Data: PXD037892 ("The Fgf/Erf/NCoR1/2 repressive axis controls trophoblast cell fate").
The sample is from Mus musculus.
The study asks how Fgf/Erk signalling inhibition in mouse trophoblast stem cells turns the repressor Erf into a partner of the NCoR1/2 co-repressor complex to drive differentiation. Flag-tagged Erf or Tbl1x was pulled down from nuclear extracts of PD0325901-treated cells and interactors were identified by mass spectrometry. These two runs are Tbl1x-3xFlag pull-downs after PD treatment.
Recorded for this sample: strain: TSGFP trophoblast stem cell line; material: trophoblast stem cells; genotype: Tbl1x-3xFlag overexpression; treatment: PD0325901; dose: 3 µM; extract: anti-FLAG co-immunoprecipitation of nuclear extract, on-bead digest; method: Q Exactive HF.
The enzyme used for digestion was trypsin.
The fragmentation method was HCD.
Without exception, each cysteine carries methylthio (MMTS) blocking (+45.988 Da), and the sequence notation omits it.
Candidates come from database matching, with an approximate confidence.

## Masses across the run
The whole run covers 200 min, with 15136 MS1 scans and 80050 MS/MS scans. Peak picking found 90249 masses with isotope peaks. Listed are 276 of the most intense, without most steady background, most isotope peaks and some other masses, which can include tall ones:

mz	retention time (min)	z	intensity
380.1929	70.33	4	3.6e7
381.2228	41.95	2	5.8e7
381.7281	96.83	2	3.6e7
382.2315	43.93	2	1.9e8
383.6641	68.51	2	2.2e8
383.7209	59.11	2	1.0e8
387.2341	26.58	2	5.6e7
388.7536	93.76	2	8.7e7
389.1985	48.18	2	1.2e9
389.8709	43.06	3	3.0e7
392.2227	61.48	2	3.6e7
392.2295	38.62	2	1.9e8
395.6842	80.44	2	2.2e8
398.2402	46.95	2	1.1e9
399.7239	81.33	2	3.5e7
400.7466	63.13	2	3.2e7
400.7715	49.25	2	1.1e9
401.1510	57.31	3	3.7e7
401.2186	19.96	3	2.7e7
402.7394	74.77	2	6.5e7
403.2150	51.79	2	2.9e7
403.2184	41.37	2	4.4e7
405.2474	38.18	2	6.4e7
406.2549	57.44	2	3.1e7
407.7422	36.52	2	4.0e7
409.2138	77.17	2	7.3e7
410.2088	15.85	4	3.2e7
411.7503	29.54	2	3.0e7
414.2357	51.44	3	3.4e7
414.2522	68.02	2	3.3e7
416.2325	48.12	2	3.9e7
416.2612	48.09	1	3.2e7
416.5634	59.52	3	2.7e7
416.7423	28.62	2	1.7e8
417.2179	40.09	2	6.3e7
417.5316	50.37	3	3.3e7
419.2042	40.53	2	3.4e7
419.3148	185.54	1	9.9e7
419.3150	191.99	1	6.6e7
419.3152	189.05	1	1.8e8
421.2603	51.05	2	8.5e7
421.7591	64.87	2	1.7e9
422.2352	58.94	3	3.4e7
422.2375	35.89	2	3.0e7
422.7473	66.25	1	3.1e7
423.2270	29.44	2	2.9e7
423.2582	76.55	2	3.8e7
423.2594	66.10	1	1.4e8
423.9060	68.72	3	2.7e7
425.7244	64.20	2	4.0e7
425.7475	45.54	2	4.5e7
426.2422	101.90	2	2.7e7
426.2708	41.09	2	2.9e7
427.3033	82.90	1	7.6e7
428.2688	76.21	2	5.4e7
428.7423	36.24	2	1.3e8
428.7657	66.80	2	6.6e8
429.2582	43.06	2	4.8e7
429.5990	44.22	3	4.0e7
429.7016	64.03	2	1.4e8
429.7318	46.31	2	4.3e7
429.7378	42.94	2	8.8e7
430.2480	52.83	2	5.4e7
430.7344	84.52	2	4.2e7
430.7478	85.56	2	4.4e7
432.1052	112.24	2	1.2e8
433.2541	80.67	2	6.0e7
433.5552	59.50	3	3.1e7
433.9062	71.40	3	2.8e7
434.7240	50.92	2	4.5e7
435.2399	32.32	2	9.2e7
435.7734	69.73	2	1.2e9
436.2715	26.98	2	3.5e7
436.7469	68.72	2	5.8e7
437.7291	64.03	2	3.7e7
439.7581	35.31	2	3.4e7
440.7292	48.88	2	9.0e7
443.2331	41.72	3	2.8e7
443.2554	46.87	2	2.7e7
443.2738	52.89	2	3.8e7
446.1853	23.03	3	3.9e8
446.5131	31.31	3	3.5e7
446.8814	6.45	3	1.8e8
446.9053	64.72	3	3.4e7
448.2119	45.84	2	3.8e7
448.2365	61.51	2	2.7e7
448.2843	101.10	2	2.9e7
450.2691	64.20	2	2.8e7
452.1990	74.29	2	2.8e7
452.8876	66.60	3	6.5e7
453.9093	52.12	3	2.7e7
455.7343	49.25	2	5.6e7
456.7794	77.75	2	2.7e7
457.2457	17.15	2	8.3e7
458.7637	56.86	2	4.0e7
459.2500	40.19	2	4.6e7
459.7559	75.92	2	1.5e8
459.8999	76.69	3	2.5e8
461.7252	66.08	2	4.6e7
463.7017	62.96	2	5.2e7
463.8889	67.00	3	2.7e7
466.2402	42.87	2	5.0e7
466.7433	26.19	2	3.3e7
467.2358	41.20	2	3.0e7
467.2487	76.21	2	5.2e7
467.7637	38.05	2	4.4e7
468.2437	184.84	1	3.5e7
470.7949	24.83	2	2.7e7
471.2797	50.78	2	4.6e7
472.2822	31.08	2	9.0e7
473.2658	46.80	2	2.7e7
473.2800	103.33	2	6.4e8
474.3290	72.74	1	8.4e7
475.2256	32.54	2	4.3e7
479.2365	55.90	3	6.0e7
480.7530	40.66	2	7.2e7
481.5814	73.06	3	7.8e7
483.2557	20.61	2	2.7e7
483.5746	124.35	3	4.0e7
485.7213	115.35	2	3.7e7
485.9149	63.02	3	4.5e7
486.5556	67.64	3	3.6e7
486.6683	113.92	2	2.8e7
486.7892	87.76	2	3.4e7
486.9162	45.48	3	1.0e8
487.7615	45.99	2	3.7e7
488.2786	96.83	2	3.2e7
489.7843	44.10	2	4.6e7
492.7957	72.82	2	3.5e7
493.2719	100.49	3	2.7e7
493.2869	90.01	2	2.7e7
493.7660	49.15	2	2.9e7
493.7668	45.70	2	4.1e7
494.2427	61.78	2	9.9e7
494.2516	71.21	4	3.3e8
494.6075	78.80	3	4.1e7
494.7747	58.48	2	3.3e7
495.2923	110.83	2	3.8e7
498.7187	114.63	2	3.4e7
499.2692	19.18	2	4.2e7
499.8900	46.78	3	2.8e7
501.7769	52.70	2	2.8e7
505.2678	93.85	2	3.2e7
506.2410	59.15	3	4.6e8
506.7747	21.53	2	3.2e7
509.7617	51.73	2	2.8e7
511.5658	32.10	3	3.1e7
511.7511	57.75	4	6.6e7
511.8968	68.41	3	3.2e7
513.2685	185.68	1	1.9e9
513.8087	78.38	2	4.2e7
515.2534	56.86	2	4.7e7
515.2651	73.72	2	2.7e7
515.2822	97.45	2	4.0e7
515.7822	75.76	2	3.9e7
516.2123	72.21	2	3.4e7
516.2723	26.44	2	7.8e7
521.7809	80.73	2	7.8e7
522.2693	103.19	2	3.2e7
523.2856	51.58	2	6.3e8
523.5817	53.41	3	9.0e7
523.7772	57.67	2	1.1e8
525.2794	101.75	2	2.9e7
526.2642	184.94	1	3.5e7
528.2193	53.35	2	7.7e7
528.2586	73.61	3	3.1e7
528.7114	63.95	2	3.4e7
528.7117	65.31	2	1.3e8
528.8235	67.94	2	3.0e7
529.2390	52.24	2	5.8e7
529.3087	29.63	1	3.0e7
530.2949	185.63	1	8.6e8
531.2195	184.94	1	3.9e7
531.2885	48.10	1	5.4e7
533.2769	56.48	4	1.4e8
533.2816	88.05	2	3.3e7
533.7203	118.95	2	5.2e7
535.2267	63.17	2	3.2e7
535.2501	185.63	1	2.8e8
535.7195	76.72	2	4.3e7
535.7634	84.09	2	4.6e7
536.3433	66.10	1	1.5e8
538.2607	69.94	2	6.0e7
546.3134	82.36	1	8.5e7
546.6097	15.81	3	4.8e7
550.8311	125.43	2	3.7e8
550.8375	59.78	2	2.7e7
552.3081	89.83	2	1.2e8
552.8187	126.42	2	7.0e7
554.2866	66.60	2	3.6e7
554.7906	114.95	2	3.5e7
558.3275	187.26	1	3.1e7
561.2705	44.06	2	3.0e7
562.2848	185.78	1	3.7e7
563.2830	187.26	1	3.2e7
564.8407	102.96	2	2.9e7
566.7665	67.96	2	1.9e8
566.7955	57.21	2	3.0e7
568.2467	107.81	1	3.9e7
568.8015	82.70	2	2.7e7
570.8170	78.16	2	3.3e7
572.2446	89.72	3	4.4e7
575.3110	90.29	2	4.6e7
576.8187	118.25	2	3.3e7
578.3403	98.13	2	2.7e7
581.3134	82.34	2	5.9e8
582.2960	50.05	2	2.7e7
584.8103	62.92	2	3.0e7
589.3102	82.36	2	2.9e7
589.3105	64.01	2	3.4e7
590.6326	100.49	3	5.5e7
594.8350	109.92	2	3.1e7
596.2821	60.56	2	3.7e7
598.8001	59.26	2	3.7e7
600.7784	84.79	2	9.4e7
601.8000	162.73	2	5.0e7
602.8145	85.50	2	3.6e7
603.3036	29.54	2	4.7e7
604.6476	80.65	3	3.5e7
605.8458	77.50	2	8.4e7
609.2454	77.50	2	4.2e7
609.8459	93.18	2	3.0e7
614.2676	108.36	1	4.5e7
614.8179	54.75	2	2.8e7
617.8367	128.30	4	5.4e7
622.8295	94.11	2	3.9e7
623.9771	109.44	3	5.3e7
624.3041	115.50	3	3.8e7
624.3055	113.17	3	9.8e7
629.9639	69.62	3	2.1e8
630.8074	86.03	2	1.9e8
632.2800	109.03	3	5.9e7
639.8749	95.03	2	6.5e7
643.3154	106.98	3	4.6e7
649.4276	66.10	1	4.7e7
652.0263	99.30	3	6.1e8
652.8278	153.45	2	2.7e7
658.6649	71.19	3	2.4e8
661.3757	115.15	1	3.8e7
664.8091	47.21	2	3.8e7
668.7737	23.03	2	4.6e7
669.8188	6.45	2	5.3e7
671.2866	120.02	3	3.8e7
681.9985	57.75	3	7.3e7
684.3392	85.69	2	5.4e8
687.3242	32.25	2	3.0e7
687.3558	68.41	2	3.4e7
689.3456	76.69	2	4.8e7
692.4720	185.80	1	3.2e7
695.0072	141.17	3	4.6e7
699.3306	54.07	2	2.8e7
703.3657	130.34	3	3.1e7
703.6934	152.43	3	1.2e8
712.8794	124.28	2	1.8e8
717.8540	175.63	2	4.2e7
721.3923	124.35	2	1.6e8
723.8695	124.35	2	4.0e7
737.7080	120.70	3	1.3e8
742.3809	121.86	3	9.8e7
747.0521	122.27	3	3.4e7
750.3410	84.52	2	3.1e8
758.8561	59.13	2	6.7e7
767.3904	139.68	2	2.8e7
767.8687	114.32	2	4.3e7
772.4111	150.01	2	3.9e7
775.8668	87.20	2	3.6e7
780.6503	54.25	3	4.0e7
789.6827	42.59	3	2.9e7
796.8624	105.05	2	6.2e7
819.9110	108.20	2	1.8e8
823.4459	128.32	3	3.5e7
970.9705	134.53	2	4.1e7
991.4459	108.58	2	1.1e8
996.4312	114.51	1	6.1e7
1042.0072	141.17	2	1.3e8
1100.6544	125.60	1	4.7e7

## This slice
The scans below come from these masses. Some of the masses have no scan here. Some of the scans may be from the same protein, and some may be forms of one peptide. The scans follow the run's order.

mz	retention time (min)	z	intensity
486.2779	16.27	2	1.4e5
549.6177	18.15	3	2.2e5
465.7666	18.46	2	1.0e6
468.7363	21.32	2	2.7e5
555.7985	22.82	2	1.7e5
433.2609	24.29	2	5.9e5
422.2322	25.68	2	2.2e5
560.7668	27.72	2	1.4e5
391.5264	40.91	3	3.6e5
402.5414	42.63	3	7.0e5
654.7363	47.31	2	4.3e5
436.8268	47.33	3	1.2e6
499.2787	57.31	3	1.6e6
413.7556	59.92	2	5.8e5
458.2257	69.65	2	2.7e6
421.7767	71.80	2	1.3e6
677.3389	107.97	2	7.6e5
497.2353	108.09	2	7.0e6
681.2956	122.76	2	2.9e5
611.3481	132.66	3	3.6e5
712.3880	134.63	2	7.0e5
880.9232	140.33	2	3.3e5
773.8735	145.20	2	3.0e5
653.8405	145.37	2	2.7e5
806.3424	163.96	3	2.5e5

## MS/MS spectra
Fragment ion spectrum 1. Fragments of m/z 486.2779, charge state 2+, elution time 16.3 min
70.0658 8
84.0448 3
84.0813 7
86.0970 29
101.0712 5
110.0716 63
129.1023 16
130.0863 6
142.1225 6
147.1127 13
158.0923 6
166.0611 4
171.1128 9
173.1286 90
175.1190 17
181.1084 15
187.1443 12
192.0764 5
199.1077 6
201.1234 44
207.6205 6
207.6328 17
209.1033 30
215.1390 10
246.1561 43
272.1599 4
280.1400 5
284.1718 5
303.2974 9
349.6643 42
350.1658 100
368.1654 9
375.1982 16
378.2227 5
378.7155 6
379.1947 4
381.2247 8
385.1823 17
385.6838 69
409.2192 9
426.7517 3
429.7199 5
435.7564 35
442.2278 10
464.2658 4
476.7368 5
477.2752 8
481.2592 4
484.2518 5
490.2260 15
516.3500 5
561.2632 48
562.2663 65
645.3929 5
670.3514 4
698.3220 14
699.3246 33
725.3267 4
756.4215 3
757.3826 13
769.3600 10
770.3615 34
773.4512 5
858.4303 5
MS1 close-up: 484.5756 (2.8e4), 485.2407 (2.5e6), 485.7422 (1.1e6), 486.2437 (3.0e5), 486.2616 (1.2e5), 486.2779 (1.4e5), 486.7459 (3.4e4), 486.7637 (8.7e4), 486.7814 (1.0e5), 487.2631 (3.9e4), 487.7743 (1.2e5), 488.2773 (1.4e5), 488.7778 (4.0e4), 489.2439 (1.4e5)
Candidate: TPQEGALKK
Confidence in the match: 0.90
Alternatives: nothing close
What each peak is:
ion	m/z
P immonium	70.07
E-H2O immonium	84.04
K-NH3 immonium	84.08
L/I immonium	86.10
Q immonium	101.07
y1-H2O	129.10
y1-NH3	130.09
y1	147.11
a2	171.11
b2	199.11
y7-H2O^2	378.22
y7-NH3^2	378.72
y8-H2O^2	426.75
y8^2	435.76
prec-H2O^2	477.28
y5	516.35
y6	645.39
y7-NH3	756.42
y7	773.45
Probably mixed in: SLAHADEAR (2+), giving y1 175.12, b2 201.12, y2 246.16, b3 272.16, y3 375.20, b4 409.22, y4 490.23, y5 561.26, y6 698.32, y7 769.36

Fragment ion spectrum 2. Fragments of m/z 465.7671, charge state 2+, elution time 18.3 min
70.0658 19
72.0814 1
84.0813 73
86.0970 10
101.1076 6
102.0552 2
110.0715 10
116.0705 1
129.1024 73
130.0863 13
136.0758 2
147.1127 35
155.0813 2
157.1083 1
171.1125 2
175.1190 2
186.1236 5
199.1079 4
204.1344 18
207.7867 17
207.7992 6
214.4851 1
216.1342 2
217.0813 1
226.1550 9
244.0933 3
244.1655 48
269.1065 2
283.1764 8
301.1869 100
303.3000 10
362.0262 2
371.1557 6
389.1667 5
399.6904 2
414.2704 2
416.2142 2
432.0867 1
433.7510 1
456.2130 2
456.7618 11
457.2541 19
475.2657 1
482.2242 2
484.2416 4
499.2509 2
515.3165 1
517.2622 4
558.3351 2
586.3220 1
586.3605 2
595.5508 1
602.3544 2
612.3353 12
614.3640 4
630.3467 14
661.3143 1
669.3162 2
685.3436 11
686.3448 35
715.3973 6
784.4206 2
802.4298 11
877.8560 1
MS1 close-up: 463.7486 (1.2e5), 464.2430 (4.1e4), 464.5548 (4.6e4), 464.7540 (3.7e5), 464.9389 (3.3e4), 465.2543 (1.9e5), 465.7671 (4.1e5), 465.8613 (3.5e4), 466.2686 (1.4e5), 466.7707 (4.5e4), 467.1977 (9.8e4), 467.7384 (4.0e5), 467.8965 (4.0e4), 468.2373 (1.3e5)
Candidate: KSEATIPGK
Confidence in the match: 0.99
Alternatives: nothing close
What each peak is:
ion	m/z
P immonium	70.07
K-NH3 immonium	84.08
L/I immonium	86.10
a1	101.11
E immonium	102.06
y1-H2O	129.10
y1-NH3	130.09
y1	147.11
PG internal	155.08
y2-H2O	186.12
b2-NH3	199.11
y2	204.13
b2	216.13
SE internal	217.08
y3-H2O	283.18
y3	301.19
SEAT internal	389.17
y4	414.27
b4	416.21
prec-H2O^2	456.76
prec-NH3^2	457.25
b5-H2O	499.25
y5	515.32
b5	517.26
y6	586.36
a6	602.35
b6-H2O	612.34
b6	630.35
y7	715.40
b8	784.42
y8	802.43

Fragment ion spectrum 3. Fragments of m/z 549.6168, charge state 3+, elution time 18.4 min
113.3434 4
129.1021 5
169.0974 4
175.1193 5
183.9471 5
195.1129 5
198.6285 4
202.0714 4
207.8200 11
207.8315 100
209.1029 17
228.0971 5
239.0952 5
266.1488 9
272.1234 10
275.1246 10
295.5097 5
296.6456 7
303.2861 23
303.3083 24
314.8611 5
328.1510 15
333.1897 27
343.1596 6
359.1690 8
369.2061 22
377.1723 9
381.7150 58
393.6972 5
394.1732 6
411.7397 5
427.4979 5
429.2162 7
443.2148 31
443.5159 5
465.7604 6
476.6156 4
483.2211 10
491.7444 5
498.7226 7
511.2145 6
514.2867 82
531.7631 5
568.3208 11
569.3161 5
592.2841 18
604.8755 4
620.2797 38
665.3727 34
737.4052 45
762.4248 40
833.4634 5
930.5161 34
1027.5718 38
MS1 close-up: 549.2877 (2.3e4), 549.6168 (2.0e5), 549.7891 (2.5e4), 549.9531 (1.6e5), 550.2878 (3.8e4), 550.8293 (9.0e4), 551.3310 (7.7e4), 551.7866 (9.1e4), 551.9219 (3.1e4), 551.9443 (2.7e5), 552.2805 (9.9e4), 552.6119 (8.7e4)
Candidate: HAHHHPPAPPPAAGPR
Confidence in the match: 0.99
Alternatives: nothing close
What each peak is:
ion	m/z
PA internal	169.10
y1	175.12
PP internal	195.11
b2	209.10
PPA internal	266.15
HH internal	275.12
b3-H2O	328.15
y7^2	333.19
b6^2	359.17
y8^2	381.72
b8^2	443.21
y10^2	465.76
b4	483.22
b9^2	491.74
y11^2	514.29
y6	568.32
a5	592.28
b5	620.28
y7	665.37
y8	762.42
y9	833.46
y10	930.52
y11	1027.57

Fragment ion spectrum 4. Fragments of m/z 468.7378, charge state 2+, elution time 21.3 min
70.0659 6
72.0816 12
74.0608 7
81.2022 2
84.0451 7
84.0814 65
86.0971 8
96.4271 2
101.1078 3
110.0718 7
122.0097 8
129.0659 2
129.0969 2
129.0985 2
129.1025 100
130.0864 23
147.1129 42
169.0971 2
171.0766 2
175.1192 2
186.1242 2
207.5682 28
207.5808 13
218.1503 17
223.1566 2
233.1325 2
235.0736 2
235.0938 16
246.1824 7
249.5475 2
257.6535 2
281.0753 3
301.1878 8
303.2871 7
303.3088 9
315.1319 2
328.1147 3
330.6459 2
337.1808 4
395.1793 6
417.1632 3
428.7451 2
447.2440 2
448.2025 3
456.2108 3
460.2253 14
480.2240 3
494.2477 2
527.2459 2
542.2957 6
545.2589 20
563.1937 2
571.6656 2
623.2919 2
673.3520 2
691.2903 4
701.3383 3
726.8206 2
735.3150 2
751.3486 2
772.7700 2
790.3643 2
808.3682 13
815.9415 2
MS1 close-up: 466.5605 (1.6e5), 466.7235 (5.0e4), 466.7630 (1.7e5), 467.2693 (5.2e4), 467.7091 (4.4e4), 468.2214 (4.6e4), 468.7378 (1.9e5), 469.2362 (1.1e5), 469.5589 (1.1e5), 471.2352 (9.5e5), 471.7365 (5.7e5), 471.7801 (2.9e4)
Candidate: KGQEVCVK
Confidence in the match: 0.99
Alternatives: nothing close
What each peak is:
ion	m/z
V immonium	72.08
E-H2O immonium	84.05
K-NH3 immonium	84.08
a1	101.11
y1-H2O	129.10
y1-NH3	130.09
y1	147.11
b2-NH3	169.10
b2	186.12
y2	246.18
GQE internal	315.13
y3	395.18
prec-NH3^2	460.23
y4	494.25
b5	542.30
y5	623.29
b6	691.29
y6	751.35
b7	790.36
y7	808.37

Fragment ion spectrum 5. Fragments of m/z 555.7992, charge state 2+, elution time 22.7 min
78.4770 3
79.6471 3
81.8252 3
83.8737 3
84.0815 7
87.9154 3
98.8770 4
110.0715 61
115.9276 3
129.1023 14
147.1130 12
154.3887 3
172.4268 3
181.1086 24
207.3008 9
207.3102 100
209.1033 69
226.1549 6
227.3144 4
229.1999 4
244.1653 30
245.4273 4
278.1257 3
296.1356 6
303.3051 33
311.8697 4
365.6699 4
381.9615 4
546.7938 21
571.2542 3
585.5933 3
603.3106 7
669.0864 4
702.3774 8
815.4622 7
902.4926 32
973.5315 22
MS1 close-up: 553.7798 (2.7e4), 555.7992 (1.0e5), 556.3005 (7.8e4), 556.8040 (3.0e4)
Candidate: HASLVGQSSPK
Confidence in the match: 0.99
Alternatives: nothing close
What each peak is:
ion	m/z
K-NH3 immonium	84.08
H immonium	110.07
y1-H2O	129.10
y1	147.11
a2	181.11
b2	209.10
y2-H2O	226.15
y2	244.17
b3-H2O	278.13
b3	296.14
prec-H2O^2	546.79
y6	603.31
y7	702.38
y8	815.46
y9	902.49
y10	973.53

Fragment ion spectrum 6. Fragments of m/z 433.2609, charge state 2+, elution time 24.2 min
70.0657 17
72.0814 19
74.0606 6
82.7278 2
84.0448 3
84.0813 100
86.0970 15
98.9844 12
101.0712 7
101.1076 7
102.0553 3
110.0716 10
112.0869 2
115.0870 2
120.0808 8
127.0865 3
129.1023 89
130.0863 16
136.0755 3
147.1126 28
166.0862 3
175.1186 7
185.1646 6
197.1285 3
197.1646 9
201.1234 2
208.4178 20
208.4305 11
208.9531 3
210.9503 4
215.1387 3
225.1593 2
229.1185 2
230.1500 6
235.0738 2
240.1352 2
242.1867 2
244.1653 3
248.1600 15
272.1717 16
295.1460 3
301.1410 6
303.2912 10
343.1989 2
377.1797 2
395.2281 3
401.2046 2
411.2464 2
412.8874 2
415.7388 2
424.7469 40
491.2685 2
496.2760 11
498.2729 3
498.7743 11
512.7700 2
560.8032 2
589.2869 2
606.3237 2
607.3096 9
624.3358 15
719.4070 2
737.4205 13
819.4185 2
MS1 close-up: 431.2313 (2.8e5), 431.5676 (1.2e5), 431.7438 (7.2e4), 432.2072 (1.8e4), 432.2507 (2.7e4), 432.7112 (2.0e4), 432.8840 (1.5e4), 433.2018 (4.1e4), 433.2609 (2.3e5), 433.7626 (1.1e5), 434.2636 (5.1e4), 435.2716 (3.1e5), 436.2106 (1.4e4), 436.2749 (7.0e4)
Candidate: KLQTFTK
Confidence in the match: 0.99
Alternatives: nothing close
What each peak is:
ion	m/z
T immonium	74.06
Q-NH3 immonium	84.04
K-NH3 immonium	84.08
L/I immonium	86.10
Q immonium	101.07
a1	101.11
F immonium	120.08
y1-H2O	129.10
y1-NH3	130.09
y1	147.11
b2-NH3	225.16
y2-H2O	230.15
b2	242.19
y2	248.16
LQT internal	343.20
QTF internal	377.18
y3	395.23
prec-NH3^2	424.75
y4	496.28
y5-H2O	606.32
y5-NH3	607.31
y5	624.34
b6	719.41
y6	737.42

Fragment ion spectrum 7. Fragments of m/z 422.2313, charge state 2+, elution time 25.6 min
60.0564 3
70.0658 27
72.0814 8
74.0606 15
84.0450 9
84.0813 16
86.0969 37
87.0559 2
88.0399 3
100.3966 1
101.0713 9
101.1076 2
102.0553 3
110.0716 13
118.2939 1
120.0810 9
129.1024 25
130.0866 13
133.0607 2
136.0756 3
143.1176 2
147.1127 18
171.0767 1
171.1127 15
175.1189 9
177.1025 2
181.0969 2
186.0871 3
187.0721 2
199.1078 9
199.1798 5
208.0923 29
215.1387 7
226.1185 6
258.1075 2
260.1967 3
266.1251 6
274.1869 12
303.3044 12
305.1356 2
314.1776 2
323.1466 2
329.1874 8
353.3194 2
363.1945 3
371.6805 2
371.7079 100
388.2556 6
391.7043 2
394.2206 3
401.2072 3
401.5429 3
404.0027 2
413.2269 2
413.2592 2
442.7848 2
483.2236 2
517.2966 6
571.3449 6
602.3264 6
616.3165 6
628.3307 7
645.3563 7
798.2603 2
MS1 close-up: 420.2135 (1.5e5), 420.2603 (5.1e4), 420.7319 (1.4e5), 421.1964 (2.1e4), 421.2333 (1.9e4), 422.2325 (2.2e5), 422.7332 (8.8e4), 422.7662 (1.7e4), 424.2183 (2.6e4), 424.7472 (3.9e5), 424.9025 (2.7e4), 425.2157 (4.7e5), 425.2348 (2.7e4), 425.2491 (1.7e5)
Compared with scan 1, the neutral mass is about 128.09 Da lighter. The peaks in common include that scan's b2 and y1. Moved by the same mass, divided by the ion's charge: that scan's y5 to 388.26 (y4 here), y6 to 517.30 (y5 here), y7 to 645.36 (y6 here), y8^2 to 371.71 (y7^2 here).
Candidate: TPQEGALK
Confidence in the match: 0.99
Alternatives: nothing close
What each peak is:
ion	m/z
P immonium	70.07
a1	74.06
E-H2O immonium	84.05
K-NH3 immonium	84.08
L/I immonium	86.10
Q immonium	101.07
K immonium	101.11
E immonium	102.06
y1-H2O	129.10
y1-NH3	130.09
y1	147.11
a2	171.11
b2-H2O	181.10
EG internal	187.07
b2	199.11
PQ internal	226.12
QE internal	258.11
y2	260.20
y6-H2O^2	314.18
y7-NH3^2	363.19
y7^2	371.71
y4	388.26
prec-H2O^2	413.23
y5	517.30
y6-NH3	628.33
y6	645.36

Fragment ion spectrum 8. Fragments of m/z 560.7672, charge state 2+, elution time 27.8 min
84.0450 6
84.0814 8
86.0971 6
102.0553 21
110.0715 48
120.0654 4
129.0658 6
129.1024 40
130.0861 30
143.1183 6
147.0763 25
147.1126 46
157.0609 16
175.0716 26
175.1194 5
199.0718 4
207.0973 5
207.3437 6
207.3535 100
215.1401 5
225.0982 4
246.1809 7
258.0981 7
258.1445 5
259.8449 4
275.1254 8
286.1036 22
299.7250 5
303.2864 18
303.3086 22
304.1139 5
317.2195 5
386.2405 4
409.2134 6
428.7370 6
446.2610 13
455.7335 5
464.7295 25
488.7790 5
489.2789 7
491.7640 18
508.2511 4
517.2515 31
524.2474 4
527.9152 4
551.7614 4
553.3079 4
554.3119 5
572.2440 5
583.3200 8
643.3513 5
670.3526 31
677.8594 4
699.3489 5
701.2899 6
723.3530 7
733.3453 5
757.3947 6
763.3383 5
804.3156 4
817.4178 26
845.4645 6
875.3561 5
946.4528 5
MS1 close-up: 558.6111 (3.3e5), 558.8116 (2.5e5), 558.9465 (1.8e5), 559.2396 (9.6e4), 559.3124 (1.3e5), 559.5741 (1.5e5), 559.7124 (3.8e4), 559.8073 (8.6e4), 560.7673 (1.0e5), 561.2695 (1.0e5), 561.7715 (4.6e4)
Candidate: SSEFSHEAVK
Confidence in the match: 0.99
Alternatives: nothing close
What each peak is:
ion	m/z
E-H2O immonium	84.05
K-NH3 immonium	84.08
E immonium	102.06
H immonium	110.07
y1-H2O	129.10
y1-NH3	130.09
a2	147.08
y1	147.11
b2-H2O	157.06
b2	175.07
SH internal	225.10
y2	246.18
b3-H2O	286.10
b3	304.11
y3	317.22
y7^2	409.21
y4	446.26
y8-H2O^2	464.73
y9-H2O^2	508.25
y9^2	517.25
prec-H2O^2	551.76
y5	583.32
y6	670.35
b7	804.32
y7	817.42
b8	875.36

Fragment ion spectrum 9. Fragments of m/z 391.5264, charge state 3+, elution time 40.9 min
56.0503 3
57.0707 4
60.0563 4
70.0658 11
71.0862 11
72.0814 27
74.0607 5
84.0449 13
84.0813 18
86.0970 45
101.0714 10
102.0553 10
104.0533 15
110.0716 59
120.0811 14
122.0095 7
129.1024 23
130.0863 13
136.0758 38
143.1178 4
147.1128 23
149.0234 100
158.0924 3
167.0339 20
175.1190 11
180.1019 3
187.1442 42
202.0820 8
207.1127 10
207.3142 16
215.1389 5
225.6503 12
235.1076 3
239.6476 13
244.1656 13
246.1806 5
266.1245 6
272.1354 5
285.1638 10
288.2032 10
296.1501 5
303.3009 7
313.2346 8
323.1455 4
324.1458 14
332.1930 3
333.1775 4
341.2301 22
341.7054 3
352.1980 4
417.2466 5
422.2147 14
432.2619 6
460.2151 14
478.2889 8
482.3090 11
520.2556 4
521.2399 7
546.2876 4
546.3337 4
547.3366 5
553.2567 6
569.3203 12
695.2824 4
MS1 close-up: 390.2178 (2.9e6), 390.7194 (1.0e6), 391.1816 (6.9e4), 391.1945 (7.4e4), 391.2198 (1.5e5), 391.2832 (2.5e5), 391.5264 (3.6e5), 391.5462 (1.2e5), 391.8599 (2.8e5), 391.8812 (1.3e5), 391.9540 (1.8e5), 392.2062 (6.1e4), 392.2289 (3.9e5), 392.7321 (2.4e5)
Candidate: RLAHCEELR
Confidence in the match: 0.99
Alternatives: nothing close
What each peak is:
ion	m/z
E-H2O immonium	84.04
L/I immonium	86.10
E immonium	102.06
H immonium	110.07
y1-NH3	158.09
y1	175.12
b4^2	239.65
y2	288.20
a3	313.23
b3	341.23
y3	417.25
b4	478.29
y4	546.29
y5	695.28

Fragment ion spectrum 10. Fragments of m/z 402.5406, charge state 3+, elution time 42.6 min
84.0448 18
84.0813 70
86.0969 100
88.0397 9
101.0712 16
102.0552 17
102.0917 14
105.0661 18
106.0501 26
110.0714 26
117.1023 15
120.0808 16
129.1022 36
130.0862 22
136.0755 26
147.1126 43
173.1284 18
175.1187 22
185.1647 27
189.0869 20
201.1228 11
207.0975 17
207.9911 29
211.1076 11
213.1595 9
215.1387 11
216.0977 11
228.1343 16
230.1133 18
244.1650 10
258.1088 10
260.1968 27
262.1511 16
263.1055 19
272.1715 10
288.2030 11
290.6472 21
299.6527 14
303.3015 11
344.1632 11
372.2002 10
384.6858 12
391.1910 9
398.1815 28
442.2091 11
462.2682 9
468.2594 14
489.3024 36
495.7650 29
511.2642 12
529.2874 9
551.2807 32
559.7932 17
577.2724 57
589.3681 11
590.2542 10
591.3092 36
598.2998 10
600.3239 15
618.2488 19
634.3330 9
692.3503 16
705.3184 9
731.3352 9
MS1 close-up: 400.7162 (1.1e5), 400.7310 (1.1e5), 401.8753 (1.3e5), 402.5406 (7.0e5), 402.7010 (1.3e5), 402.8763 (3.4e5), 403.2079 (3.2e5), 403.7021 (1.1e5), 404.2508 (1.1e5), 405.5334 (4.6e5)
Candidate: SQRPCVTQIK
Confidence in the match: 0.99
Alternatives: nothing close
What each peak is:
ion	m/z
Q-NH3 immonium	84.04
K-NH3 immonium	84.08
L/I immonium	86.10
Q immonium	101.07
y1-H2O	129.10
y1-NH3	130.09
y1	147.11
b2	216.10
y2	260.20
b3	372.20
y4	489.30
y8^2	495.77
y9-NH3^2	551.28
y9^2	559.79
a5	590.25
b5	618.25

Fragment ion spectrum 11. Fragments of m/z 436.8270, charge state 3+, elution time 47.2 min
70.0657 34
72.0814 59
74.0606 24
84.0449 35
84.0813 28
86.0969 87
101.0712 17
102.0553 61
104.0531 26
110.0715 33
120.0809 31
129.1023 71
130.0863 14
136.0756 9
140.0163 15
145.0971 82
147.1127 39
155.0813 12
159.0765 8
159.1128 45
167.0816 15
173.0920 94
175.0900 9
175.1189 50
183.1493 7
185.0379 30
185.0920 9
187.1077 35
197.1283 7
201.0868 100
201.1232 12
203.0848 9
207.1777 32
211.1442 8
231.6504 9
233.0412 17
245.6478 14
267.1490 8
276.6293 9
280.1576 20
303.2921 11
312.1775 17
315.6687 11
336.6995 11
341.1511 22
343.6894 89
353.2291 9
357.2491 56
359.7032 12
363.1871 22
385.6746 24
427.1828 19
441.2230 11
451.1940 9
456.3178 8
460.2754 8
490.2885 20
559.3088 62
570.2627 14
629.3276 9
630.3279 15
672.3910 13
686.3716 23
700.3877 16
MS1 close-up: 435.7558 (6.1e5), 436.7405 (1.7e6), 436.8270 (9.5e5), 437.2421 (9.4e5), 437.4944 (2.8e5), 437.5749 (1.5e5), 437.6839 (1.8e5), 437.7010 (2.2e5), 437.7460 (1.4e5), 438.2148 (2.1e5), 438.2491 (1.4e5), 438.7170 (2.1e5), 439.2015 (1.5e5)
Candidate: ECEMAEEEHR
Confidence in the match: 0.99
Alternatives: nothing close
What each peak is:
ion	m/z
E-H2O immonium	84.04
a1	102.06
M immonium	104.05
H immonium	110.07
y1	175.12
y4-H2O^2	276.63
y2	312.18
y5-H2O^2	341.15
y6^2	385.67
y3	441.22
y7^2	451.19
y4	570.26

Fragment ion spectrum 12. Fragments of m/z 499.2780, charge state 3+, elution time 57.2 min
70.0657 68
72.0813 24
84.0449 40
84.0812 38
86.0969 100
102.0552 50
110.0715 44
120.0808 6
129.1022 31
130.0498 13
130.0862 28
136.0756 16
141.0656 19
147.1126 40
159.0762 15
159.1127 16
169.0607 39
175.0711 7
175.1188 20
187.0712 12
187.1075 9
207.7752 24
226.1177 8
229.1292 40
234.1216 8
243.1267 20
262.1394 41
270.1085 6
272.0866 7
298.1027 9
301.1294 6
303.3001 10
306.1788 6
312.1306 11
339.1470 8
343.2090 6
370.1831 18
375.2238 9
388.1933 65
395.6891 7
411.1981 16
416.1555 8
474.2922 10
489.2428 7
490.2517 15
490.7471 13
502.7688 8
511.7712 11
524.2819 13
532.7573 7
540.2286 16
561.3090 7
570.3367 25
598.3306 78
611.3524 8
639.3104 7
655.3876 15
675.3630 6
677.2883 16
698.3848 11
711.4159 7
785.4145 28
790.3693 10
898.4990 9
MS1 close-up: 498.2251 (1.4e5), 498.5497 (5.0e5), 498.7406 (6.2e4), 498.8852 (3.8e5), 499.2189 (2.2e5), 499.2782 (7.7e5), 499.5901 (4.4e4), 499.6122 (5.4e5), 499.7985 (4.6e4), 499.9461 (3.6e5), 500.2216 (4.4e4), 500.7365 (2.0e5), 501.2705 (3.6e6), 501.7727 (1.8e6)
Candidate: RSGSPLLSSHVLDK
Confidence in the match: 0.99
Alternatives: nothing close
What each peak is:
ion	m/z
P immonium	70.07
V immonium	72.08
K-NH3 immonium	84.08
L/I immonium	86.10
H immonium	110.07
y1-H2O	129.10
y1-NH3	130.09
y1	147.11
SS internal	175.07
b5-H2O^2	234.12
b5^2	243.13
y2	262.14
y5^2	306.18
SSH internal	312.13
b4-H2O	370.18
y3	375.22
b4	388.19
SSHV internal	411.20
y4	474.29
b10-H2O^2	502.77
b10^2	511.77
b11^2	561.31
a6	570.34
b6	598.33
y5	611.35
b13^2	675.36
y6	698.38
b7	711.42
y7	785.41
y8	898.50

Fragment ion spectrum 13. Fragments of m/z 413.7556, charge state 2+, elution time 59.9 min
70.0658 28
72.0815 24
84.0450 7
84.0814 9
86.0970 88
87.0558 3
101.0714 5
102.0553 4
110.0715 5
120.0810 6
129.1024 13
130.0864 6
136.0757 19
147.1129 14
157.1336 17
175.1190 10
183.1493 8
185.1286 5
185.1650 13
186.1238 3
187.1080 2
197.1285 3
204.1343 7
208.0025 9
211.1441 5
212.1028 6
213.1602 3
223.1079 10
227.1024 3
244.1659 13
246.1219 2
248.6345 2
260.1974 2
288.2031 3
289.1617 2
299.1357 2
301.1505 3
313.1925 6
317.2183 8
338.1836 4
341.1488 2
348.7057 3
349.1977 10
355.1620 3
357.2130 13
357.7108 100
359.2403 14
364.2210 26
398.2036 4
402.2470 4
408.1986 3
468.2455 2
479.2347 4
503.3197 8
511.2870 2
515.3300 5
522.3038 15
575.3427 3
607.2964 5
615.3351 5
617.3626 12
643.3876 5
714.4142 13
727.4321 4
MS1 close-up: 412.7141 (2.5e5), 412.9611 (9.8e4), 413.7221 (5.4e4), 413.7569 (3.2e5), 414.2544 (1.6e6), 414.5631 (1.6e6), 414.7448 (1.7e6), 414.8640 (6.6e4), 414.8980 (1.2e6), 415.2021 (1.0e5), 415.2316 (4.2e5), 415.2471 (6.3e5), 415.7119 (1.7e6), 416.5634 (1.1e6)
Candidate: LPEVIQK
Confidence in the match: 0.25
Alternatives: nothing close
What each peak is:
ion	m/z
P immonium	70.07
V immonium	72.08
E-H2O immonium	84.05
K-NH3 immonium	84.08
L/I immonium	86.10
Q immonium	101.07
E immonium	102.06
y1-H2O	129.10
y1-NH3	130.09
y1	147.11
a2	183.15
b2	211.14
y4^2	244.17
y6-NH3^2	348.71
y6^2	357.21
Probably mixed in: GGGHVAQIYAIR (3+), giving y1 175.12, y2 288.20, y3 359.24, b5 408.20, b6 479.23, y4 522.30, b7 607.30

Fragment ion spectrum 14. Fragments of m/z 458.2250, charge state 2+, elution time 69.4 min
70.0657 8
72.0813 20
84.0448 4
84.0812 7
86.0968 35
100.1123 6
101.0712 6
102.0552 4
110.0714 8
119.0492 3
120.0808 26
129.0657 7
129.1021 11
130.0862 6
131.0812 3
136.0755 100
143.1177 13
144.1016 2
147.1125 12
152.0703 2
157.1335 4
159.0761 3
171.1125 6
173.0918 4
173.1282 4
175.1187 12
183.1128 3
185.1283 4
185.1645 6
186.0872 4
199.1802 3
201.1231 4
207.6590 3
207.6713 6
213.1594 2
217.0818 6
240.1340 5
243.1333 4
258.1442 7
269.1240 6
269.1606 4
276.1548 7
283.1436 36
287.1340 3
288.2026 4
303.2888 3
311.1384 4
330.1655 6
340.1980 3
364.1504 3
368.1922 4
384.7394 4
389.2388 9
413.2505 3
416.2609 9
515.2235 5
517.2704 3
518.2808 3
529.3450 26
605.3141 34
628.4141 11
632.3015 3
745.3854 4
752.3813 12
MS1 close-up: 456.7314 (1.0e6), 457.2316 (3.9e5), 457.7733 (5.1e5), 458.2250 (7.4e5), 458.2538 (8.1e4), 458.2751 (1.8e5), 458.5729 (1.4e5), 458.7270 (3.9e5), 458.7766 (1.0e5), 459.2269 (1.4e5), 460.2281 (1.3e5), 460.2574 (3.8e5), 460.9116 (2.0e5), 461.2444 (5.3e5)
Candidate: YFSELEK
Confidence in the match: 0.99
Alternatives: nothing close
What each peak is:
ion	m/z
E-H2O immonium	84.04
K-NH3 immonium	84.08
L/I immonium	86.10
E immonium	102.06
F immonium	120.08
y1-H2O	129.10
y1-NH3	130.09
Y immonium	136.08
y1	147.11
SE internal	217.08
EL internal	243.13
y2-H2O	258.14
y2	276.15
a2	283.14
b2	311.14
SEL internal	330.17
FSE internal	364.15
y3	389.24
y4	518.28
y5	605.31
y6	752.38

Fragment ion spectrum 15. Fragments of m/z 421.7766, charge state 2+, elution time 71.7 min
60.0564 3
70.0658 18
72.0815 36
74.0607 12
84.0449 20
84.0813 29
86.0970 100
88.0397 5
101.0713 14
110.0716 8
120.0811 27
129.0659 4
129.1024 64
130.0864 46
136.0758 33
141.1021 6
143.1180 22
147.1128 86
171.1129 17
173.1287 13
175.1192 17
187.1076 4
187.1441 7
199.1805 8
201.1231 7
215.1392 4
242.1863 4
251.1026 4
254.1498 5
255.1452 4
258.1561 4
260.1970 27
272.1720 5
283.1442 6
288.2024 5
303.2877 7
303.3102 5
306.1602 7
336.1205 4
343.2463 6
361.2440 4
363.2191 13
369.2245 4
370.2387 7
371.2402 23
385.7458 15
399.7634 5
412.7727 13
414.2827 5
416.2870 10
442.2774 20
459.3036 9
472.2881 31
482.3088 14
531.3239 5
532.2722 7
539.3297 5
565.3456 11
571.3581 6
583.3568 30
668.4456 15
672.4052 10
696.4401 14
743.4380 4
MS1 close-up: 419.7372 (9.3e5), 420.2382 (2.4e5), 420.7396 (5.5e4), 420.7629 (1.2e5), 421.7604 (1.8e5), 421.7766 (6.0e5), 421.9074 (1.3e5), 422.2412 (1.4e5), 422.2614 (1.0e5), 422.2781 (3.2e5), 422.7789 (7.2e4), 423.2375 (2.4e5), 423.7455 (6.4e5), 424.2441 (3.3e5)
Candidate: KLAGNVLK
Confidence in the match: 0.45
Alternatives: nothing close
What each peak is:
ion	m/z
V immonium	72.08
K-NH3 immonium	84.08
L/I immonium	86.10
y1-H2O	129.10
y1-NH3	130.09
y1	147.11
b2	242.19
y2	260.20
prec-H2O^2	412.77
b6-H2O	565.35
b6	583.36
a7	668.45
b7	696.44

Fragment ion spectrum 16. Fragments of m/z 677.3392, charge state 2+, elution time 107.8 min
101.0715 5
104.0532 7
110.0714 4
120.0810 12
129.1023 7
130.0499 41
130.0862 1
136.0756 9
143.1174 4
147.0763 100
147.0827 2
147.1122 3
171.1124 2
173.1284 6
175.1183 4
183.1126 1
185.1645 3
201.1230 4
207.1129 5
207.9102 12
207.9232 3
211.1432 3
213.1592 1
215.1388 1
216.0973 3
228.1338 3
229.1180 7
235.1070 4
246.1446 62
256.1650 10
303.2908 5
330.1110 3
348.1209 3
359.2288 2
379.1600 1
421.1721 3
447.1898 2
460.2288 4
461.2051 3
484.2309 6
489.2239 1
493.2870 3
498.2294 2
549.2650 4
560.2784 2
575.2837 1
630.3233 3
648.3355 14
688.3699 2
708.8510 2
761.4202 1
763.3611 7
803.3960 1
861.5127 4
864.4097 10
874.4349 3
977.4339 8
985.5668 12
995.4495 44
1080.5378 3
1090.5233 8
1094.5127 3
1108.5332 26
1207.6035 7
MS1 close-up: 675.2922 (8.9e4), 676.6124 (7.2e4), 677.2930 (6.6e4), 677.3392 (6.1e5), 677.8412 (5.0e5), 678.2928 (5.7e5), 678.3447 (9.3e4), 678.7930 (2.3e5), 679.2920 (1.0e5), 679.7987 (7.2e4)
Candidate: FSADKVDTMIVQ
Confidence in the match: 0.99
Alternatives: nothing close
What each peak is:
ion	m/z
Q immonium	101.07
M immonium	104.05
F immonium	120.08
y1-NH3	130.05
y1	147.08
IV-CO internal	185.16
a2	207.11
IV internal	213.16
y2-H2O	228.13
y2-NH3	229.12
b2	235.11
y2	246.14
DTM-H2O internal	330.11
DTM internal	348.12
y3	359.23
b4	421.17
VDTM internal	447.19
DTMI internal	461.21
b9-H2O^2	489.22
b9^2	498.23
b5	549.27
b6-H2O	630.32
b6	648.34
b7	763.36
b8	864.41
b9-H2O	977.43
b9	995.45
a10	1080.54
b10-H2O	1090.52
b10	1108.53
b11	1207.60

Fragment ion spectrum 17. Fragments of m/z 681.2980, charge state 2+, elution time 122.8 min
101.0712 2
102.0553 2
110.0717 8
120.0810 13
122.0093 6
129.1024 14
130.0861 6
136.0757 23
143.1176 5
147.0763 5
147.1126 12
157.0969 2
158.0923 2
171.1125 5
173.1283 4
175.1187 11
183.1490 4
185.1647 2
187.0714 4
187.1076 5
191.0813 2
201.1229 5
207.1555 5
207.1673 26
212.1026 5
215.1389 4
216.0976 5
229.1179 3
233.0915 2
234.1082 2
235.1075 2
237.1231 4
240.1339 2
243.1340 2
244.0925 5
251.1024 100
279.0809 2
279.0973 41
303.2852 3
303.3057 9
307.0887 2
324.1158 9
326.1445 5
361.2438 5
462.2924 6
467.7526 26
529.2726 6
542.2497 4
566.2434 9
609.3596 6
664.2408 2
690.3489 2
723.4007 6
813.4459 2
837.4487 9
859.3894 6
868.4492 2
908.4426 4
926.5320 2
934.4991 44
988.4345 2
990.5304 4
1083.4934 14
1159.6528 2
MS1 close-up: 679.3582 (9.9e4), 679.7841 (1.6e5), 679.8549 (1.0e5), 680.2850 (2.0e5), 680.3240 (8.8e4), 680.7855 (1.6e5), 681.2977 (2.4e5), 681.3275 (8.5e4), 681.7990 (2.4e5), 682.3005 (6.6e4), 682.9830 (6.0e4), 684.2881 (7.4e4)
Candidate: DYCPNNFTTLK
Confidence in the match: 0.99
Alternatives: nothing close
What each peak is:
ion	m/z
F immonium	120.08
y1-H2O	129.10
y1-NH3	130.09
Y immonium	136.08
y1	147.11
PN internal	212.10
TL internal	215.14
a2	251.10
b2	279.10
PNN internal	326.14
y3	361.24
y4	462.29
y8^2	467.75
y9^2	542.25
y5	609.36
y6	723.40
y7	837.45
y8	934.50
y9	1083.49

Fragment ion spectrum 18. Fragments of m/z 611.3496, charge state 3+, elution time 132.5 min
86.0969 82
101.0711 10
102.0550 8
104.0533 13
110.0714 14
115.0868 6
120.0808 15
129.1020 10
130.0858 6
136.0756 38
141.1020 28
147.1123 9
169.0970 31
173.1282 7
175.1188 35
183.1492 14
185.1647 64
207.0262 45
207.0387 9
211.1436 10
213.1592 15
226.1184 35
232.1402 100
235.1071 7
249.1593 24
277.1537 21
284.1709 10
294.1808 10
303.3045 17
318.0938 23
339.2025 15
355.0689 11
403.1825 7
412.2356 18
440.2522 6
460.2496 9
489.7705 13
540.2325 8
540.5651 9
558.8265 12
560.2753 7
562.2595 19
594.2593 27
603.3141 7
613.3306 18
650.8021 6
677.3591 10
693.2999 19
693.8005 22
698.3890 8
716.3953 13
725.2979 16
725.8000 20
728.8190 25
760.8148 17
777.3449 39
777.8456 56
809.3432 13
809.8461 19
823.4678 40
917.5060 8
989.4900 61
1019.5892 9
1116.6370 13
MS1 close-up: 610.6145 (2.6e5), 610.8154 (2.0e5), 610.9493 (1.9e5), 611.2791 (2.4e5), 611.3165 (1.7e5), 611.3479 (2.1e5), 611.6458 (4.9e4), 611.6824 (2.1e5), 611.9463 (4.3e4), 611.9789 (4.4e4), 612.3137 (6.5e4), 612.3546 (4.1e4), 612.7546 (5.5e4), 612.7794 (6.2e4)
Candidate: YLTPQLPPVPIISEHK
Confidence in the match: 0.99
Alternatives: nothing close
What each peak is:
ion	m/z
L/I immonium	86.10
Q immonium	101.07
E immonium	102.06
H immonium	110.07
y1-H2O	129.10
y1-NH3	130.09
Y immonium	136.08
y1	147.11
a2	249.16
b2	277.15
y2	284.17
PPV internal	294.18
PQL internal	339.20
y7^2	412.24
LTPQ internal	440.25
y10^2	558.83
b5	603.31
y5	613.33
PIISEH internal	677.36
b6-H2O	698.39
b6	716.40
y7	823.47
y9	1019.59
y10	1116.64

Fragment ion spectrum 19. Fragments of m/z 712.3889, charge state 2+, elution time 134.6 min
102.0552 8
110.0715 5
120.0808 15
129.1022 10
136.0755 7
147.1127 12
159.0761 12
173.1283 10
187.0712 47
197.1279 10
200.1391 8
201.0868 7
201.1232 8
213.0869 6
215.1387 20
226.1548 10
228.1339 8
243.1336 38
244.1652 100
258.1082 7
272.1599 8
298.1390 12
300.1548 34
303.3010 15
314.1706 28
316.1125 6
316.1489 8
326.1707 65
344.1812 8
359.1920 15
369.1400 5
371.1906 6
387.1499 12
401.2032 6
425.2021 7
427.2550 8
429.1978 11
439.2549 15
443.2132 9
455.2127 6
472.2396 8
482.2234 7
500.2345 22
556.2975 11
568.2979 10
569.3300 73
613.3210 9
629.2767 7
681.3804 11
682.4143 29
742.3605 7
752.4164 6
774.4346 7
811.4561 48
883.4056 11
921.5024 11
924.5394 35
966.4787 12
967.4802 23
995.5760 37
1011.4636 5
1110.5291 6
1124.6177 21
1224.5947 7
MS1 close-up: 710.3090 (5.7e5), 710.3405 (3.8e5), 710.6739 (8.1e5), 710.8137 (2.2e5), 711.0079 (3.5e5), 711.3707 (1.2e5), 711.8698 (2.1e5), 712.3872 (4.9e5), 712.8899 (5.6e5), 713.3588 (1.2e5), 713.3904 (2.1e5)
Candidate: GEIEAIELPIDPK
Confidence in the match: 0.99
Alternatives: nothing close
What each peak is:
ion	m/z
E immonium	102.06
y1-H2O	129.10
y1	147.11
a2	159.08
b2	187.07
EA internal	201.09
DP internal	213.09
EI-CO internal	215.14
y2-H2O	226.15
EI internal	243.13
y2	244.17
a3	272.16
b3	300.15
IEA internal	314.17
PID internal	326.17
y3	359.19
a4	401.20
IEAI internal	427.26
b4	429.20
LPID internal	439.25
EIEA internal	443.21
a5	472.24
b5-H2O	482.22
b5	500.23
y5	569.33
b6	613.32
y6	682.41
b7	742.36
y7	811.46
y8	924.54
y9	995.58
y10	1124.62

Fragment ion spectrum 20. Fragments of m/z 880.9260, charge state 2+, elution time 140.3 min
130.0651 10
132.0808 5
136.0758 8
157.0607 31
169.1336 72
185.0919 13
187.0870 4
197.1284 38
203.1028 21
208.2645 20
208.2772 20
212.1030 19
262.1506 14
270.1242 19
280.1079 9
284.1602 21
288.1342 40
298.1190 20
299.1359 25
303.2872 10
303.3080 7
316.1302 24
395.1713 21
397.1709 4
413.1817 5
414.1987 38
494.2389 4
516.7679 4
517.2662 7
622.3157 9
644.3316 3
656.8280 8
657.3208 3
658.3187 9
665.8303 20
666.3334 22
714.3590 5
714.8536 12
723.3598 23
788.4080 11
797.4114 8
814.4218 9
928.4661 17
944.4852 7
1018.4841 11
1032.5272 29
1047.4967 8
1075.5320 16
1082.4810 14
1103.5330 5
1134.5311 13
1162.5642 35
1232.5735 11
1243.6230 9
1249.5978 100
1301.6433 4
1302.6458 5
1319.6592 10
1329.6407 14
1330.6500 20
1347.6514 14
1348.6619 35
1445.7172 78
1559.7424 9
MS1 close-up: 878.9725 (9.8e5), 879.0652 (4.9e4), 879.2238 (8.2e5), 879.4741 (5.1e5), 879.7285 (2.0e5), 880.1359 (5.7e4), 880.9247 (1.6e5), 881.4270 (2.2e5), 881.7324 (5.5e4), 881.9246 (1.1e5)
Candidate: EWPVSSFNRPFPNSP
Confidence in the match: 0.99
Alternatives: nothing close
What each peak is:
ion	m/z
PV-CO internal	169.13
y2-H2O	185.09
PV internal	197.13
y2	203.10
PN internal	212.10
PVS internal	284.16
a2	288.13
b2-H2O	298.12
y3-H2O	299.14
b2	316.13
b3-H2O	395.17
y4-NH3	397.17
b3	413.18
y4	414.20
b4-H2O	494.24
y6	658.32
y12-H2O^2	665.83
y12-H2O^2 13C	666.33
y13-H2O^2	714.36
y13-NH3^2	714.85
y13^2	723.36
y7	814.42
y8	928.47
y9	1075.53
b9	1103.53
y10	1162.56
y11-NH3	1232.57
y11	1249.60
a11	1319.66
b11-H2O	1329.64
y12-H2O	1330.65
b11	1347.65
y12	1348.66
y13	1445.72

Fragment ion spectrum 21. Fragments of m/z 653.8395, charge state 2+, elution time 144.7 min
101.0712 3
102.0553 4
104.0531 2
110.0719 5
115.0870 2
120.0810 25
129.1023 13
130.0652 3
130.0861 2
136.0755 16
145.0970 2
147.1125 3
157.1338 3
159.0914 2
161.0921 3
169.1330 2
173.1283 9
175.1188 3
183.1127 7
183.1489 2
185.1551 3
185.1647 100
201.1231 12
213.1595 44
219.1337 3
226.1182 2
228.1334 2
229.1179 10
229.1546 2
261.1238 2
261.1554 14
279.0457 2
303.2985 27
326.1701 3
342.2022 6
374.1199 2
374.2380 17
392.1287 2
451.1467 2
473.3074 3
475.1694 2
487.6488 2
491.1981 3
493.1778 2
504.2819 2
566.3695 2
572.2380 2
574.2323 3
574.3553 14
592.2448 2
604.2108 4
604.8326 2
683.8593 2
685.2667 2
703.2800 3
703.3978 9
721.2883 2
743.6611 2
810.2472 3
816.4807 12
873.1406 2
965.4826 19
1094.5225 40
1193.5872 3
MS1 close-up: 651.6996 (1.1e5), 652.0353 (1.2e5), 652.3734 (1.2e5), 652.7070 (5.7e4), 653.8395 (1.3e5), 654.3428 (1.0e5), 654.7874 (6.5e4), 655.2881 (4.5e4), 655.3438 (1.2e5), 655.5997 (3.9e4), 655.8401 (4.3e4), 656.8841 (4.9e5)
Candidate: LVECLETVLNK
Confidence in the match: 0.99
Alternatives: nothing close
What each peak is:
ion	m/z
E immonium	102.06
y1-H2O	129.10
y1-NH3	130.09
y1	147.11
TV-CO internal	173.13
TV-H2O internal	183.11
a2	185.16
TV internal	201.12
b2	213.16
LN internal	228.13
VE internal	229.12
y2	261.16
EC internal	279.05
b3	342.20
ECL-H2O internal	374.12
y3	374.24
ECL internal	392.13
y4	473.31
b4	491.20
CLET internal	493.18
y5	574.36
y6	703.40
y7	816.48
y8	965.48
y9	1094.52
y10	1193.59

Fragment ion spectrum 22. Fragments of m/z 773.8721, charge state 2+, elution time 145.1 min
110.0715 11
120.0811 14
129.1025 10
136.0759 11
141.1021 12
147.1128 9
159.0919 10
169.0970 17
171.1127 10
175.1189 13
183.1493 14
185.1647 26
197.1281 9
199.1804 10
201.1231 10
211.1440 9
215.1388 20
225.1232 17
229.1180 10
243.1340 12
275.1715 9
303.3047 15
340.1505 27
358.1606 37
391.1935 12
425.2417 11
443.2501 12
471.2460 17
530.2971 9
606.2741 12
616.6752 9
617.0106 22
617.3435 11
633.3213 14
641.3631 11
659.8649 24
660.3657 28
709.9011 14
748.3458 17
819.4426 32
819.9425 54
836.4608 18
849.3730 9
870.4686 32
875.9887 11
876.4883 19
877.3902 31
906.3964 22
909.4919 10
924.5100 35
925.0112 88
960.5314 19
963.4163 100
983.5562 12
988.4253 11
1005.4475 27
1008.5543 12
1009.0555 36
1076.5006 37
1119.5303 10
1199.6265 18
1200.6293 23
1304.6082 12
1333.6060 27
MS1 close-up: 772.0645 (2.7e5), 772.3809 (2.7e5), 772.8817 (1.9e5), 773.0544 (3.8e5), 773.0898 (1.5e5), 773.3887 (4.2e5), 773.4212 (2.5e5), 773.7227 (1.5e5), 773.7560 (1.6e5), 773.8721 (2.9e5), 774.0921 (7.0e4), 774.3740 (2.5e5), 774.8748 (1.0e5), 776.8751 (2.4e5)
Candidate: ELDLLGGGWTDDQK
Confidence in the match: 0.99
Alternatives: nothing close
What each peak is:
ion	m/z
y1-H2O	129.10
y1	147.11
W immonium	159.09
a2	215.14
b2-H2O	225.12
b2	243.13
y2	275.17
b3-H2O	340.15
b3	358.16
a4	443.25
b4	471.25
y5	606.27
y7	849.37
y8	906.40
y9	963.42
y10	1076.50
y12	1304.61

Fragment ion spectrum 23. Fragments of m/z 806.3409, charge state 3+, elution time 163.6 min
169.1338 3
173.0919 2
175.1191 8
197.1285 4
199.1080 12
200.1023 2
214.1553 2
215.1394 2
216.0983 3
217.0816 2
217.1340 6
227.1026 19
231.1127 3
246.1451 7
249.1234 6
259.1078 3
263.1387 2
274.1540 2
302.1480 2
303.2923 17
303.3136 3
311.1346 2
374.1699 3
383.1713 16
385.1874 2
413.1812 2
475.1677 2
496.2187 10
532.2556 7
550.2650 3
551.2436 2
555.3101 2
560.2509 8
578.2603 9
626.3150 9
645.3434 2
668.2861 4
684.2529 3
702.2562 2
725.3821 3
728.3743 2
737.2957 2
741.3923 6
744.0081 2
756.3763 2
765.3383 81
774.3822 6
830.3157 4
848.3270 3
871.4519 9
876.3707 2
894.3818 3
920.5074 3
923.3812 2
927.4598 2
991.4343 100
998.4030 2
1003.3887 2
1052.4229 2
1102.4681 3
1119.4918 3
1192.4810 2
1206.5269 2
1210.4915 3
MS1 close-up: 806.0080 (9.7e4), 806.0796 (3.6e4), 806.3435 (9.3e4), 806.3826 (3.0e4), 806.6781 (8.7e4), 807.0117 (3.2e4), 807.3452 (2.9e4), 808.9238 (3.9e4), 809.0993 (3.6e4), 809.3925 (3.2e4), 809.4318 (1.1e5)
Candidate: EFGPFPVCEGTSQPEPSCSAVR as its M+1 isotope
Confidence in the match: 0.99
Alternatives: nothing close
What each peak is:
ion	m/z
PV-CO internal	169.13
y1	175.12
PV internal	197.13
PE-CO internal	199.11
SQ internal	216.10
PE internal	227.10
a2	249.12
b2-H2O	259.11
FGP internal	302.15
y7-H2O^2	374.17
y7^2	383.17
b4-H2O	413.18
PVCE internal	475.17
y9^2	496.22
a5	550.27
y10-H2O^2	551.24
y10^2	560.25
b5	578.26
y6	668.29
b7-H2O	756.38
y7	765.34
b7	774.38
y8-H2O	876.37
y8	894.38
b8	923.38
y9	991.43
b9	1052.42
y10-NH3	1102.47
y10	1119.49
b11-H2O	1192.48
y11	1206.53
b11	1210.49

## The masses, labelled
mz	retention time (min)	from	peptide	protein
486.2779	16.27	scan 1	TPQEGALKK	Msantd3
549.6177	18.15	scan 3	HAHHHPPAPPPAAGPR	Klf5
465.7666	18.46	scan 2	KSEATIPGK	D8Ertd738e
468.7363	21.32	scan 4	KGQEVCVK	Eif5b
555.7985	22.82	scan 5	HASLVGQSSPK	Nop58
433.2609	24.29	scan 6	KLQTFTK	Msantd3
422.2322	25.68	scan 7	TPQEGALK	Msantd3
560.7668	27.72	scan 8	SSEFSHEAVK	Ap2a1 (or a close relative)
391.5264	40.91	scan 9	RLAHCEELR	Eif5b
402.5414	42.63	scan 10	SQRPCVTQIK	Klf5
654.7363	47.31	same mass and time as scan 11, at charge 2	ECEMAEEEHR	Msantd3
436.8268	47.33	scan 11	ECEMAEEEHR	Msantd3
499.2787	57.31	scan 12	RSGSPLLSSHVLDK	Msantd3
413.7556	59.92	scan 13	LPEVIQK (only a guess)	Rcor1, if the peptide is right
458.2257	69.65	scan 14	YFSELEK	Msantd3
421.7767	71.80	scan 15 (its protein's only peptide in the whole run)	KLAGNVLK (only a guess)	Hivep2, if the peptide is right (rests on one peptide)
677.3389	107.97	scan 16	FSADKVDTMIVQ	Nop58
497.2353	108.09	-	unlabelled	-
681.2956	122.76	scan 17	DYCPNNFTTLK	Sh3bp4
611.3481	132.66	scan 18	YLTPQLPPVPIISEHK	Klf5
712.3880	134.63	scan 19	GEIEAIELPIDPK	Hnrnpab
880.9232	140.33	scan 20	EWPVSSFNRPFPNSP	Msantd3
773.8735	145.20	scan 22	ELDLLGGGWTDDQK	Sh3bp4
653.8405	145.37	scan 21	LVECLETVLNK	Ap2a1
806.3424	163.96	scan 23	EFGPFPVCEGTSQPEPSCSAVR as its M+1 isotope	Msantd3

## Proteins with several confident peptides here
- Scans 1, 6, 7, 11, 12, 14, 20 and 23: 8 peptides of Myb/SANT-like DNA-binding domain-containing protein 3 (Msantd3, Q9CR78). These scans cover residues 12-18, 95-108, 155-176, 187-195, 229-238 and 254-275 of its 275 residues.
- Scans 3, 10 and 18: 3 peptides of Krueppel-like factor 5 (Klf5, Q9Z0Z7). These scans cover residues 53-68, 84-99 and 142-151 of its 446 residues.
- Scans 4 and 9: 2 peptides of Eukaryotic translation initiation factor 5B (Eif5b, Q05D44). These scans cover residues 845-853 and 1149-1156 of its 1216 residues.
- Scans 5 and 16: 2 peptides of Nucleolar protein 58 (Nop58, Q6DFW4). These scans cover residues 153-164 and 343-353 of its 536 residues.
- Scans 8 and 21: 2 peptides of AP-2 complex subunit alpha-1 (Ap2a1, P17426). These scans cover residues 280-290 and 358-367 of its 977 residues. 1 of the peptides could also come from a close relative.
- Scans 17 and 22: 2 peptides of SH3 domain-binding protein 4 (Sh3bp4, Q921I6). These scans cover residues 65-75 and 138-151 of its 962 residues.